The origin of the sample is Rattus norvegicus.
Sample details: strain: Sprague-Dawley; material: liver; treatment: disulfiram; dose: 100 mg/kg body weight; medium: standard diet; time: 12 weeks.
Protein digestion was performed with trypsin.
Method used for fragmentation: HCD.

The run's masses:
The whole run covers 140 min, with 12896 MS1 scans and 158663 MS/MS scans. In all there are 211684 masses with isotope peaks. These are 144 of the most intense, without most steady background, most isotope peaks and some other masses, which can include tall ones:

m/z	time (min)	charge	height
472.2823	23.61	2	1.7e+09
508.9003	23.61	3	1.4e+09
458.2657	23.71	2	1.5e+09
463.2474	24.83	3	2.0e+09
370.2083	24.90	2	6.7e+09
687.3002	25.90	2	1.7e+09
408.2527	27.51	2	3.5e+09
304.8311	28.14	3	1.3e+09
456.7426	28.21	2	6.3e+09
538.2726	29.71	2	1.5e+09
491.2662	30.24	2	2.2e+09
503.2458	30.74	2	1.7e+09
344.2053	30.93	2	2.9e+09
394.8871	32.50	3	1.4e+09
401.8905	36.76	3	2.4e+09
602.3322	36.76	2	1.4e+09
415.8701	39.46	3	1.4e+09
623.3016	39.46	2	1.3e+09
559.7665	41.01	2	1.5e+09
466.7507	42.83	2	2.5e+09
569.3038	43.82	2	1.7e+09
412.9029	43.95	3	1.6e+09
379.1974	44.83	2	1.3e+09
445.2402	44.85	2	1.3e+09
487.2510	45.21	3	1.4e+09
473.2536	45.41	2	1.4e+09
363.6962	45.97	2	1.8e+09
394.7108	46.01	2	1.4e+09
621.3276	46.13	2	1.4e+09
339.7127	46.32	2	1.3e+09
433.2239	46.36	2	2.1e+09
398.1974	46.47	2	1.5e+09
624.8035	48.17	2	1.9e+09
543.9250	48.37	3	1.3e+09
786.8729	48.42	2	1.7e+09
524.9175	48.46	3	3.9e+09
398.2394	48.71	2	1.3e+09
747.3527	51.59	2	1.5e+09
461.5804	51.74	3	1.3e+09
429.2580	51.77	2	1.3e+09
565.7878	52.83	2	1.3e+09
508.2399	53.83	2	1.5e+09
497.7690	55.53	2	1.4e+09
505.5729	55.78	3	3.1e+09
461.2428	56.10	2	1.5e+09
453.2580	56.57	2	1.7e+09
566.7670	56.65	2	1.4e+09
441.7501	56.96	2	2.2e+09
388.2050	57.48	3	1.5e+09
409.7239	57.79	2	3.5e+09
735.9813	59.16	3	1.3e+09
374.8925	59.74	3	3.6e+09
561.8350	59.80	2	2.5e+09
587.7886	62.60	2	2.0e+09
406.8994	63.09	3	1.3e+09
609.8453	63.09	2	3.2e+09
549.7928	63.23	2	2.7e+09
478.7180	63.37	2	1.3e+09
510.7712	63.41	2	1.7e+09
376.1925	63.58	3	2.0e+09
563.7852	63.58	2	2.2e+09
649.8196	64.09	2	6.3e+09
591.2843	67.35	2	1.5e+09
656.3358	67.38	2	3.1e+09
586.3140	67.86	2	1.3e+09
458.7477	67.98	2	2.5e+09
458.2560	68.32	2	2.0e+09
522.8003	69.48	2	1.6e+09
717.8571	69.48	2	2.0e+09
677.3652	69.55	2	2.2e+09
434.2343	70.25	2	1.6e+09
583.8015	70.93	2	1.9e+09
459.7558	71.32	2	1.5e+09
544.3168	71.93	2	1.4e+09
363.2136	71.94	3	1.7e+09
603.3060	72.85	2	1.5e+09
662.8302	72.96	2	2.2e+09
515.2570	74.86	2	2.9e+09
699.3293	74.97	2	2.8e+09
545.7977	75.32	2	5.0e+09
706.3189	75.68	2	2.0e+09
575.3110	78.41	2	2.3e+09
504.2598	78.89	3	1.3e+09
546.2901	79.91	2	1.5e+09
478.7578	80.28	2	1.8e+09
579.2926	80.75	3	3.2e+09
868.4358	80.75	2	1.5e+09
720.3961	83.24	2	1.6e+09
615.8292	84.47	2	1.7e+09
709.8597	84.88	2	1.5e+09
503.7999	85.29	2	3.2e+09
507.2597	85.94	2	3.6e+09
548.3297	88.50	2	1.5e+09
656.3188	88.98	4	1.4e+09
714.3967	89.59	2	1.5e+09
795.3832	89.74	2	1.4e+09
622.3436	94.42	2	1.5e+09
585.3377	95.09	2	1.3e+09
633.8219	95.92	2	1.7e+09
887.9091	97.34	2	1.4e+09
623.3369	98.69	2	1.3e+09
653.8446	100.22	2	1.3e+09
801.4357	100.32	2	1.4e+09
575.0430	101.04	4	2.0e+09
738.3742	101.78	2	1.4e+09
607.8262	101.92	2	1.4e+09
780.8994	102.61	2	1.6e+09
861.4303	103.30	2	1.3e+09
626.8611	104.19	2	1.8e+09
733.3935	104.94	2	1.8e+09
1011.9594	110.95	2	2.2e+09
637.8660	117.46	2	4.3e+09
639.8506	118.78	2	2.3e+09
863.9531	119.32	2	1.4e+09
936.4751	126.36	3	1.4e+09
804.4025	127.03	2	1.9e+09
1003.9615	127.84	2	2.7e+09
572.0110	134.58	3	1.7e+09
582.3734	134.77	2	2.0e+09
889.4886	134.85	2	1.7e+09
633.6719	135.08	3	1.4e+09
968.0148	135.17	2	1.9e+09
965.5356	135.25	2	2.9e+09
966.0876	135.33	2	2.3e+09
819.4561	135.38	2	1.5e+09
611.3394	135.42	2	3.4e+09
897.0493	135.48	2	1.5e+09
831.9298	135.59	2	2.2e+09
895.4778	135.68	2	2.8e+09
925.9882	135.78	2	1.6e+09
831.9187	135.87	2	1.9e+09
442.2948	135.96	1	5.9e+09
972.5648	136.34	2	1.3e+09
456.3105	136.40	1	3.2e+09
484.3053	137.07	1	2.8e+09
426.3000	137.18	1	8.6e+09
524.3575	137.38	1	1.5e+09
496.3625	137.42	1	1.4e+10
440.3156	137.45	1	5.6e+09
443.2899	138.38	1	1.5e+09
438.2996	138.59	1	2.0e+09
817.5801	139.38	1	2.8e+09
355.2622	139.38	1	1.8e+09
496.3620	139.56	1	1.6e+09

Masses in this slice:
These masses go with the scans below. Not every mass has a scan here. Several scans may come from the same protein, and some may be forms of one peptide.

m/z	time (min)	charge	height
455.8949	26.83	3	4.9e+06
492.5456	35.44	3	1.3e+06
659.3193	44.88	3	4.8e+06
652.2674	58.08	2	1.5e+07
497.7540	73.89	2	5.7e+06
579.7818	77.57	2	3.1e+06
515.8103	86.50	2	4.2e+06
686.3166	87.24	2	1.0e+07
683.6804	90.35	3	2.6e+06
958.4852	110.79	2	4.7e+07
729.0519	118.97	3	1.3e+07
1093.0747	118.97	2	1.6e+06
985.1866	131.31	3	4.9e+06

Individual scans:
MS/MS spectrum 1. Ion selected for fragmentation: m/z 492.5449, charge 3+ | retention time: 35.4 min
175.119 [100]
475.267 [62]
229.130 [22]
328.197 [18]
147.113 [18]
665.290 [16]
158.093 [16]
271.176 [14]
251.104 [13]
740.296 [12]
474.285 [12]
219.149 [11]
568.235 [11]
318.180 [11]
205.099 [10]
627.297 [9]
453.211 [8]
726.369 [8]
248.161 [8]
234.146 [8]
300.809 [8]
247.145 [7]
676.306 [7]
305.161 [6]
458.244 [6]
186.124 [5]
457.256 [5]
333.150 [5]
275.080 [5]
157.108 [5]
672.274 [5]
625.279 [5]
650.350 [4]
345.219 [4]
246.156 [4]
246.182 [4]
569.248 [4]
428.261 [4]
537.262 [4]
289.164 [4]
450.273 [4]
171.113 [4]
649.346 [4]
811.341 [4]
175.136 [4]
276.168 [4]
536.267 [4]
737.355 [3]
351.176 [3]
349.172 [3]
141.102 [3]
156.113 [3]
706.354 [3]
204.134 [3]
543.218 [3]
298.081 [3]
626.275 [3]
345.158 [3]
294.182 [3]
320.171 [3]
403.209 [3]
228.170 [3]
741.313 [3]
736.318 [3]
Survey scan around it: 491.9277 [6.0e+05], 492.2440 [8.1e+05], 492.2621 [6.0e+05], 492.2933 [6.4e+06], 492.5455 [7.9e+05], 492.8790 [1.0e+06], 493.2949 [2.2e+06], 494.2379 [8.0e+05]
Top hit: RYTM[Oxidation]GDAPDYDR (confident)
From: Glutathione S-transferase Mu 4 (Gstm4, Q5BK56)
Fragment assignments: y1 (175.119), y5 (665.290), y1-NH3 (158.093), b6 (740.296), y4 (568.235), y3 (453.211), b6-CH4SO (676.306), y5^2 (333.150), y1-H2O (157.108), b5 (625.279), b7 (811.341), b2 (320.171), b3-H2O (403.209), y6 (736.318)
Further peaks fit a co-eluting peptide: HNVQGIVVSNHGGR, charge 3, m/z 491.93; its peaks: y3 (289.164), b3 (351.176), y6 (627.297), b6 (649.346), y7 (726.369)

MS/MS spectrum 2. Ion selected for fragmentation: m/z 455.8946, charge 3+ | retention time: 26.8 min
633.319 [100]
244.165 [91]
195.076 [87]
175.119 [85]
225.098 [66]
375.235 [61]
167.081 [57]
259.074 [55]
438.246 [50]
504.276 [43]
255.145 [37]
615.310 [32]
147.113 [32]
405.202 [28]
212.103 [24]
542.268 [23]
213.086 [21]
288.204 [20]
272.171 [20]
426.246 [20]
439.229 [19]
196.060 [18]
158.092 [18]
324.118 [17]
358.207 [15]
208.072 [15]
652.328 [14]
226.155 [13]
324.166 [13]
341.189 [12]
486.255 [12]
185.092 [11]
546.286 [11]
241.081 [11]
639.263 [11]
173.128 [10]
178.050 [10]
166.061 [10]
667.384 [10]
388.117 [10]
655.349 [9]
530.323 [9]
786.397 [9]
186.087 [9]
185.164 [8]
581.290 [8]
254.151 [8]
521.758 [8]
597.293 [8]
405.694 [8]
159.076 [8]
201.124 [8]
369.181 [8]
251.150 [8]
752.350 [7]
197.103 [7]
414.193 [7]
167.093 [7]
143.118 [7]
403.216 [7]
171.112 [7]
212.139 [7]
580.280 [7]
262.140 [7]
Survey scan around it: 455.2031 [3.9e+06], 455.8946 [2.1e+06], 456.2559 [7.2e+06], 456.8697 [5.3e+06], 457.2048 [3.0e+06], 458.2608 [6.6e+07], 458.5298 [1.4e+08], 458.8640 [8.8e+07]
Top hit: SHVAGQMLHGGGSK (probable)
From: Carnitine O-acetyltransferase (Crat, Q704S8)
Fragment assignments: b2 (225.098), y1 (147.113), y5 (405.202), y6 (542.268), b3 (324.166), y7 (655.349), y8 (786.397), y11^2 (521.758), a2 (197.103), b6 (580.280)

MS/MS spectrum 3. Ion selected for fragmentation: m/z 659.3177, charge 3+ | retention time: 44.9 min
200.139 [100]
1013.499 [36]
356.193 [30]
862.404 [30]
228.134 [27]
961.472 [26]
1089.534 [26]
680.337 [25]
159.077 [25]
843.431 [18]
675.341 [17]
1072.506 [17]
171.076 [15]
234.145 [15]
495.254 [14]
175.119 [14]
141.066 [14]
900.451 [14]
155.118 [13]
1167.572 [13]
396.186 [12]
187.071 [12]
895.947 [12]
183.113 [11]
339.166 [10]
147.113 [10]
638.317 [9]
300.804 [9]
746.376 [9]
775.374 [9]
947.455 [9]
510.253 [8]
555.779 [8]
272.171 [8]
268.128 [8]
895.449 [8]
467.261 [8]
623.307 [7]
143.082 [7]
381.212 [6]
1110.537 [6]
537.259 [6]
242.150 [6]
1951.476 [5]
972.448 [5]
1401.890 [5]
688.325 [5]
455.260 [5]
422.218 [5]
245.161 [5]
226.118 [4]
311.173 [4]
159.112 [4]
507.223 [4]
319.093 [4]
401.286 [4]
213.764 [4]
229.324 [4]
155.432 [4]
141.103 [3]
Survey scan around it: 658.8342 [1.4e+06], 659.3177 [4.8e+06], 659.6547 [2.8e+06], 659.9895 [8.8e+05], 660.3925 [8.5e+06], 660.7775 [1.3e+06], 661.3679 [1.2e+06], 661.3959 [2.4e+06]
Top hit: GEP[Oxidation]GPAGVQGPP[Oxidation]GPAGEEGKR (unlikely)
From: Collagen alpha-1(I) chain (Col1a1, P02454), if the peptide is right
Fragment assignments: y10 (1013.499), int. AGVQ (356.193), int. AGV (228.134), a2 (159.077), y8 (843.431), y6 (675.341), int. P[Oxidation]GPAGV (495.254), y1 (175.119), y9 (900.451), y12 (1167.572), int. QGPP[Oxidation] (396.186), b2 (187.071), y19^2 M+1 (895.947), int. P[Oxidation]GPA (339.166), y7 (746.376), y11^2 (555.779), int. P[Oxidation]GP (268.128), y19^2 (895.449), y8^2 (422.218), int. GPA (226.118), b6-H2O (507.223)

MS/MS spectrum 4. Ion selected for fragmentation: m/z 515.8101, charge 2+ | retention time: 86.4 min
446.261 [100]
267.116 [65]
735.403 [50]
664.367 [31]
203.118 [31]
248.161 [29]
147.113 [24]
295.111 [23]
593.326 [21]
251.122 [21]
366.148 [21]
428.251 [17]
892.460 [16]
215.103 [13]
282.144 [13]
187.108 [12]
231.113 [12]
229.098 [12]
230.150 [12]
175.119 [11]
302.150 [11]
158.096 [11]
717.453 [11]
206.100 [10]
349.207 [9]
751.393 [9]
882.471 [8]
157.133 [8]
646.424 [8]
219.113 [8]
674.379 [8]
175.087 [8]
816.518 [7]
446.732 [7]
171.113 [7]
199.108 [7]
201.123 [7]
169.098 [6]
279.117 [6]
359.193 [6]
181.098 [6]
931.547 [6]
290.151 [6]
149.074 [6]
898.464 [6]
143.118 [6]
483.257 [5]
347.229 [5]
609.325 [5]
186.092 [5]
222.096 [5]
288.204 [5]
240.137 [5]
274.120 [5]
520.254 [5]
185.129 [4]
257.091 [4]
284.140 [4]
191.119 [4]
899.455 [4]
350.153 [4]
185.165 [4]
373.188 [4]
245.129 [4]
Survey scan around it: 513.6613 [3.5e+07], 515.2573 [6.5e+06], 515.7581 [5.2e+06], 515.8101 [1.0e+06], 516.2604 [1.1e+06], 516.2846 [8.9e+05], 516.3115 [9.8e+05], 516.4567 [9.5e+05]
Top hit: VDVASVIVTK (confident)
From: Signal recognition particle subunit SRP54 (Srp54, Q6AYB5)
Fragment assignments: y2 (248.161), y1 (147.113), b2 (215.103), a2 (187.108), y2-H2O (230.150), y7 (717.453), y8 (816.518), y9 (931.547), y3 (347.229)
Further peaks fit a co-eluting peptide: M[Oxidation]FAAFPTTK, charge 2, m/z 515.26; its peaks: b2 (295.111), y3 (349.207), b3 (366.148), y4 (446.261), y5 (593.326), y6 (664.367), y7 (735.403), y8 (882.471)

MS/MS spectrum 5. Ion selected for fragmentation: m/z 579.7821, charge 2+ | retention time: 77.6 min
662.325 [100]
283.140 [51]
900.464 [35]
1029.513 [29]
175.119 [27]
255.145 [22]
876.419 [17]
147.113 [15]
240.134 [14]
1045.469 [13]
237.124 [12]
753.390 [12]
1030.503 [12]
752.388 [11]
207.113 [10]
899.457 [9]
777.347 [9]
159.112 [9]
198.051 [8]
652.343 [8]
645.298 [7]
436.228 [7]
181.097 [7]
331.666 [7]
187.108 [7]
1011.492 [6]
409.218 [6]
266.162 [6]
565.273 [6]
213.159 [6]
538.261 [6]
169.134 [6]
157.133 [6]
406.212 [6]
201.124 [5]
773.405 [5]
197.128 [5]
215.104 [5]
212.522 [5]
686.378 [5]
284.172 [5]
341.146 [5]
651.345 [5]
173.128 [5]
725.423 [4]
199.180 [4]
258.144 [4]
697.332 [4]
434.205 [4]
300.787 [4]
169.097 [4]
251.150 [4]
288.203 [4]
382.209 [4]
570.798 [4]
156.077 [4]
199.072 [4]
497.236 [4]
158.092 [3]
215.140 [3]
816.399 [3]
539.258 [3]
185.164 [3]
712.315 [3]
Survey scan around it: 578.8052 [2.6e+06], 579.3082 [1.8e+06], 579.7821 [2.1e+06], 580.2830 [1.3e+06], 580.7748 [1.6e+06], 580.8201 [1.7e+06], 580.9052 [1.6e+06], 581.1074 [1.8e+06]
Top hit: QMFTNDFKK (possible)
Fragment assignments: y1 (147.113), y8 (1030.503), y6 (752.388), y7 (899.457), y5 (651.345)

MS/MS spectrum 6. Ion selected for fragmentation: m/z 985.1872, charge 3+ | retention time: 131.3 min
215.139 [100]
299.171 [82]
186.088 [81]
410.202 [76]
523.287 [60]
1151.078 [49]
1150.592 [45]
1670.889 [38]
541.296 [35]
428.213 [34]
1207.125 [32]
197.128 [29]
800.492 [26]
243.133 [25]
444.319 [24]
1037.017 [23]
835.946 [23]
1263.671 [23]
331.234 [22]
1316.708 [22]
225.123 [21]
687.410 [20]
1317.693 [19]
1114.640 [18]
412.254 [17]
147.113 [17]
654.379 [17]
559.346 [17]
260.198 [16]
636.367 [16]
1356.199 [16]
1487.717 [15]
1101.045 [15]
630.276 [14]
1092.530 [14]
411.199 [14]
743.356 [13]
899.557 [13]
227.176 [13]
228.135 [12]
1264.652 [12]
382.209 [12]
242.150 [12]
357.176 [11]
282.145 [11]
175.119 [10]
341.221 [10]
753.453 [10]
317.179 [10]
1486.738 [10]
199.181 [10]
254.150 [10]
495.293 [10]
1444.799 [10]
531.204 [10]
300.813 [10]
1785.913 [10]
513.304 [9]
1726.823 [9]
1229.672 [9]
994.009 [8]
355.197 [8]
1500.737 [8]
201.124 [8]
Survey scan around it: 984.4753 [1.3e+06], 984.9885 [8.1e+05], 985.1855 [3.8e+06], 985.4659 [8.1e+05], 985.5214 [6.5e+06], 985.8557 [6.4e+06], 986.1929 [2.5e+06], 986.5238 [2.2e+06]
Top hit: EIGQLIVQSAEDPEKSDSQVIQDIALK (confident)
From: DENN domain containing 10 (Dennd10, A0ABK0LUV8)
Fragment assignments: a2 (215.139), int. IGQ (299.171), int. GQ (186.088), b4-H2O (410.202), b5-H2O (523.287), y21^2 (1150.592), y15 (1670.889), b5 (541.296), b4 (428.213), y22^2 (1207.125), y7 (800.492), b2 (243.133), y4 (444.319), y19^2 (1037.017), y15^2 (835.946), y23^2 (1263.671), y3 (331.234), y12 (1316.708), b2-H2O (225.123), y6 (687.410), y10 (1114.640), int. IGQL (412.254), y1 (147.113), b6 (654.379), y5 (559.346), y2 (260.198), b6-H2O (636.367), y25^2 (1356.199), y20^2 (1101.045), y20-NH3^2 (1092.530), y8 (899.557), int. LI (227.176), int. VQ (228.135), int. QL (242.150), int. IQD (357.176), b3-H2O (282.145), b7 (753.453), int. LI-CO (199.181), y13 (1444.799), y16 (1785.913), a5 (513.304), y11 (1229.672), int. PEK (355.197)

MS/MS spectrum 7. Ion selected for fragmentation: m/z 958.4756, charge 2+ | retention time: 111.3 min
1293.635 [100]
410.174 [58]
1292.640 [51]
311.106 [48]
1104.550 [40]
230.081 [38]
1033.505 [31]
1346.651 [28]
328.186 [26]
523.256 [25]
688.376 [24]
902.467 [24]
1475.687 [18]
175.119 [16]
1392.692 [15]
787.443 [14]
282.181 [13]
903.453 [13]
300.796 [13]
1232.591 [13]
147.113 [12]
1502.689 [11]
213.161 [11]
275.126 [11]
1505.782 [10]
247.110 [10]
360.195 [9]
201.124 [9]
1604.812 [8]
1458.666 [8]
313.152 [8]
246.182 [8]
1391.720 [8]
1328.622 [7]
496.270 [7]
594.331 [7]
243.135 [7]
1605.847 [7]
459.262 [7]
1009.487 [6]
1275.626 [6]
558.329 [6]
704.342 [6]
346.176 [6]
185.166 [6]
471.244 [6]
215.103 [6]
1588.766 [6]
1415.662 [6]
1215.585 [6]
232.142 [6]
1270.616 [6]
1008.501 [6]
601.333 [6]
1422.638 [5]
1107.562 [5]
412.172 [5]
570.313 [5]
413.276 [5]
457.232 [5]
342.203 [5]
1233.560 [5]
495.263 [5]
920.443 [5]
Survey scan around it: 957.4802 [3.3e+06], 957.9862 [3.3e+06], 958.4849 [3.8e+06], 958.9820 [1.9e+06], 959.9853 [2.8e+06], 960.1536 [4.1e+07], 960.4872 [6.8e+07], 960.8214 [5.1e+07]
Top hit: VDILENQAMDVSNQLAR (probable)
From: Glutathione S-transferase Mu 4 (Gstm4, Q5BK56)
Fragment assignments: y10 (1104.550), y9 (1033.505), y12 (1346.651), b3 (328.186), y6 (688.376), y8 (902.467), y13 (1475.687), y1 (175.119), y7 (787.443), y11 (1232.591), y13-NH3 (1458.666), y12-H2O (1328.622), int. DILE (471.244), b2 (215.103), y14 (1588.766), y11-NH3 (1215.585), y5 (601.333), b5 (570.313), int. DIL (342.203)
Further peaks fit a co-eluting peptide: YM[Oxidation]VLVPSQLYTETPEK, charge 2, m/z 957.48; its peaks: y1 (147.113), b2 (311.106), b3 (410.174), b4 (523.256), y6 (704.342), y11 (1292.640)

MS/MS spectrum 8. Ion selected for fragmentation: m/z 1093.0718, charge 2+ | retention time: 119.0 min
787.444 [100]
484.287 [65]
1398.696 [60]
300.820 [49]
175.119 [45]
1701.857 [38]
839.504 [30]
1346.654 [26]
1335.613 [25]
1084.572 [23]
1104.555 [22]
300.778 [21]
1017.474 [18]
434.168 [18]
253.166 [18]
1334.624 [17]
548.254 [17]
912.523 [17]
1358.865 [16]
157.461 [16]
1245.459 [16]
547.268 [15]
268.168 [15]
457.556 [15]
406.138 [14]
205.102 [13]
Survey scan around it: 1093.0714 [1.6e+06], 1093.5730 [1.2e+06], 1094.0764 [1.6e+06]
Relative to scan 7, this peptide measures about 269.19 Da heavier. Shared peaks include that scan's y1, y7, y10 and y12. Shifted by that mass: that scan's b2 to 484.287 (b4 here), b5 to 839.504 (b7 here).
Top hit: IRVDILENQAMDVSNQLAR (probable)
From: Glutathione S-transferase Mu 4 (Gstm4, Q5BK56)
Fragment assignments: y7 (787.444), b4 (484.287), b12 (1398.696), y1 (175.119), y15 (1701.857), b7 (839.504), y12 (1346.654), prec-NH3^2 (1084.572), y10 (1104.555), b2-NH3 (253.166)

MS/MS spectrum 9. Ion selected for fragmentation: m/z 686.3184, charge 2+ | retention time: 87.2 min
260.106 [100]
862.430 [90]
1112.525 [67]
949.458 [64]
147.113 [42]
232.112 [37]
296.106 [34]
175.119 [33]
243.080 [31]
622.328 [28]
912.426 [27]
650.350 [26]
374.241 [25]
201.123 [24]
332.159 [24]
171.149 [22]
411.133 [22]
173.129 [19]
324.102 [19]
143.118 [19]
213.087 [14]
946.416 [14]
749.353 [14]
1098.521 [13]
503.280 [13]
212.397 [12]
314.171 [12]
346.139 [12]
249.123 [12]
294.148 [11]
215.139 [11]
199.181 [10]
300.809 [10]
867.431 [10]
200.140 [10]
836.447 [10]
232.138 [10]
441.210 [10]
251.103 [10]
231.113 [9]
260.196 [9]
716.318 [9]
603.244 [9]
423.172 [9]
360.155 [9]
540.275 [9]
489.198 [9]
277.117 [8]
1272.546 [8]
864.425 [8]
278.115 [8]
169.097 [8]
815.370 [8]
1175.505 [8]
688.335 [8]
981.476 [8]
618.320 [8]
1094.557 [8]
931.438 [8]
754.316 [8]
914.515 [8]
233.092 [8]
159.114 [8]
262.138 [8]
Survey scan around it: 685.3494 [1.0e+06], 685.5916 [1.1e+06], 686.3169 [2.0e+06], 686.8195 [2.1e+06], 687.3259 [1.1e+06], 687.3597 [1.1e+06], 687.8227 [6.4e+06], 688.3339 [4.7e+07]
Top hit: VC[Carbamidomethyl]YSPDFENLK (confident)
From: Glutathione S-transferase Mu 4 (Gstm4, Q5BK56)
Fragment assignments: b2 (260.106), y7 (862.430), y9 (1112.525), y8 (949.458), y1 (147.113), a2 (232.112), int. C[Carbamidomethyl]Y-CO (296.106), y5 (650.350), y3 (374.241), int. C[Carbamidomethyl]YS (411.133), int. C[Carbamidomethyl]Y (324.102), int. PD (213.087), y4 (503.280), int. FE-CO (249.123), int. YS (251.103), y2 (260.196), int. PDFEN (603.244), b3 (423.172), int. PDF (360.155), int. PDFE (489.198), int. FE (277.117), y10 (1272.546), int. YS-H2O (233.092)

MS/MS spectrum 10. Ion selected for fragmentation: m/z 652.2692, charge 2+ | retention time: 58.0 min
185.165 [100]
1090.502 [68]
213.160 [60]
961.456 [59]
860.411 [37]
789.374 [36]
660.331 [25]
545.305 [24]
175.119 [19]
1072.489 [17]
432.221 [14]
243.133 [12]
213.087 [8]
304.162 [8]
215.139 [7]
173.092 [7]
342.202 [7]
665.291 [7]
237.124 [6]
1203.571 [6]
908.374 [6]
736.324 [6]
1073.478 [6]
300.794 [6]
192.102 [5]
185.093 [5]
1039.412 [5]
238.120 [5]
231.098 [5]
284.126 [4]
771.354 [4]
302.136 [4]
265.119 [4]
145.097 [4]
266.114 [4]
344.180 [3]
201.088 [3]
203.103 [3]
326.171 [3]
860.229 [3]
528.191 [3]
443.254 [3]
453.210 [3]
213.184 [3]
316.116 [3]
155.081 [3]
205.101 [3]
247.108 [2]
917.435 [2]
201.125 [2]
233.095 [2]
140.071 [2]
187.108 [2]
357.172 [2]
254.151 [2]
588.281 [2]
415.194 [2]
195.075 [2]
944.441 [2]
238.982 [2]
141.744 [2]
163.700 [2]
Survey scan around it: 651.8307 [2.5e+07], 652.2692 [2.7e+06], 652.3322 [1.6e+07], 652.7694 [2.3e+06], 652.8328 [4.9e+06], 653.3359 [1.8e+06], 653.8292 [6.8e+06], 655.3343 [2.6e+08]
Against scan 1, the neutral mass is about 172.09 Da lighter. Recurring here: that scan's y1, y3, y5 and y6.
Top hit: YTMGDAPDYDR (probable)
From: Glutathione S-transferase Mu 4 (Gstm4, Q5BK56)
Fragment assignments: y1 (175.119), y5 (665.291), a2 (237.124), y8 (908.374), y6 (736.324), y9 (1039.412), b2 (265.119), y3 (453.210), b2-H2O (247.108)

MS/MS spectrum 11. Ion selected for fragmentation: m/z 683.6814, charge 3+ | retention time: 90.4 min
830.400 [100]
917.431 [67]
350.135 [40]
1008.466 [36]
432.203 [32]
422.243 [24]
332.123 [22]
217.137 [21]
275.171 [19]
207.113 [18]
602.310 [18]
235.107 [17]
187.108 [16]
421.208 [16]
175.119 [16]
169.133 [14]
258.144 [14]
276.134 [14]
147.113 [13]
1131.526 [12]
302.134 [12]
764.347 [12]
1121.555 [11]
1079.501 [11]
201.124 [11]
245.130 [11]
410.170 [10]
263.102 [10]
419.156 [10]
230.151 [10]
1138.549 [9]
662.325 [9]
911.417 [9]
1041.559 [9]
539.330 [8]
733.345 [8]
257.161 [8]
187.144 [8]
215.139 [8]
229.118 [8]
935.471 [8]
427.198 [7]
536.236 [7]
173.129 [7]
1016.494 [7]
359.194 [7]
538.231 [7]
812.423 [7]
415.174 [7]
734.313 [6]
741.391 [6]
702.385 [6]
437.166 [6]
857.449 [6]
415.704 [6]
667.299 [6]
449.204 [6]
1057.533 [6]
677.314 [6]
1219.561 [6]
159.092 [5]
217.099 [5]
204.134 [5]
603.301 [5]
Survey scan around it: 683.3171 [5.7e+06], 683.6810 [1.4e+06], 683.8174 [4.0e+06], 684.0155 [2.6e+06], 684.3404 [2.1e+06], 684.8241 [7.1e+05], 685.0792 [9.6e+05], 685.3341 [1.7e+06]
Top hit: TKEIFTHLAPFSEASDAGK (confident)
From: DENN domain containing 10 (Dennd10, A0ABK0LUV8)
Fragment assignments: y10 (1008.466), y3 (275.171), b5-NH3 (602.310), y2-NH3 (187.108), y3-NH3 (258.144), y1 (147.113), y8 (764.347), y11 (1079.501), b2 (230.151), y9 (911.417), b9 (1041.559), y3-H2O (257.161), b3 (359.194), b6-H2O (702.385), b7 (857.449), y7 (677.314), y2 (204.134)
Further peaks fit a co-eluting peptide: FSDVSPMGLPC[Carbamidomethyl]R, charge 2, m/z 683.32; its peaks: y1 (175.119), b2 (235.107), b3 (350.135), y3 (432.203), b4 (449.204), b5 (536.236), y6 (733.345), y7 (830.400), y8 (917.431), y10 (1131.526)

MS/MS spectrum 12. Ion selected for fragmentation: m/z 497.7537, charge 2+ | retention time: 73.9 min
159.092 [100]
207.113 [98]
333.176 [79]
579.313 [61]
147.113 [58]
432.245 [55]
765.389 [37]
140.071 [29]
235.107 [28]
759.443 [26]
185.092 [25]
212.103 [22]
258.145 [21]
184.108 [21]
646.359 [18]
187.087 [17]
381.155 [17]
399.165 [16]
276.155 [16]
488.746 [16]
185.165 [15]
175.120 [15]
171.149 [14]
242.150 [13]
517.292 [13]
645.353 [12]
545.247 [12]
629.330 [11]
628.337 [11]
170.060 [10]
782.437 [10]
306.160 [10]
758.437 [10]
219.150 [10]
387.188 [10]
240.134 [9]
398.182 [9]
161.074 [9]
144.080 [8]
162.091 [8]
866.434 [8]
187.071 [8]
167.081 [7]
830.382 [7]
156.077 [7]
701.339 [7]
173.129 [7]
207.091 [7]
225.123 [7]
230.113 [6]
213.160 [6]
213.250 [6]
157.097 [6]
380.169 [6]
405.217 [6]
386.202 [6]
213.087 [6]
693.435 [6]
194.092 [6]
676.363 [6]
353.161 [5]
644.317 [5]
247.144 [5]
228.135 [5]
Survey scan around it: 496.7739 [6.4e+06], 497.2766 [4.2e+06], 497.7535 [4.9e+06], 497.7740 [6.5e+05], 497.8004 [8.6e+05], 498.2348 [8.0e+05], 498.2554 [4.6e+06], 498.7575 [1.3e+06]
Top hit: QTWFVGEK (confident)
From: Glutathione S-transferase Mu 4 (Gstm4, Q5BK56)
Fragment assignments: immonium W (159.092), y3 (333.176), y5 (579.313), y1 (147.113), y4 (432.245), y6 (765.389), b2-H2O (212.103), y2-H2O (258.145), b3-NH3 (399.165), y2 (276.155), prec-H2O^2 (488.746), b4-H2O (545.247), int. FV-CO (219.150), b3-H2O (398.182), y7 (866.434), int. GE (187.071), b7-H2O (830.382), b6-H2O (701.339), b2 (230.113), int. VG (157.097), b2-NH3 (213.087), b5-H2O (644.317), int. FV (247.144)

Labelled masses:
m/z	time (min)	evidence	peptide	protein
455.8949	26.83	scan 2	SHVAGQMLHGGGSK	Crat
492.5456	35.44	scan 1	RYTM[Oxidation]GDAPDYDR	Gstm4
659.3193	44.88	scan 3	GEP[Oxidation]GPAGVQGPP[Oxidation]GPAGEEGKR (only a guess)	Col1a1, if the peptide is right
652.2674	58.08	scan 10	YTMGDAPDYDR	Gstm4
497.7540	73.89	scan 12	QTWFVGEK	Gstm4
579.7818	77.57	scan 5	QMFTNDFKK (uncertain)	-
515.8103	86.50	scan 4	VDVASVIVTK	Srp54
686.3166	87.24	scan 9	VC[Carbamidomethyl]YSPDFENLK	Gstm4
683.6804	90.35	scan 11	TKEIFTHLAPFSEASDAGK	Dennd10
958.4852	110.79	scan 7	VDILENQAMDVSNQLAR	Gstm4
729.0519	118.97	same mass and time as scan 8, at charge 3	IRVDILENQAMDVSNQLAR	Gstm4
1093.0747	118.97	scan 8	IRVDILENQAMDVSNQLAR	Gstm4
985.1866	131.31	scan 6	EIGQLIVQSAEDPEKSDSQVIQDIALK	Dennd10

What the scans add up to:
- Scans 1, 7, 8, 9, 10 and 12: 6 peptides of Glutathione S-transferase Mu 4 (Gstm4, Q5BK56). These scans cover residues 32-43, 95-124 and 145-152 of its 218 residues.
- Scans 6 and 11: 2 peptides of DENN domain containing 10 (Dennd10, A0ABK0LUV8). These scans cover residues 298-343 of its 418 residues.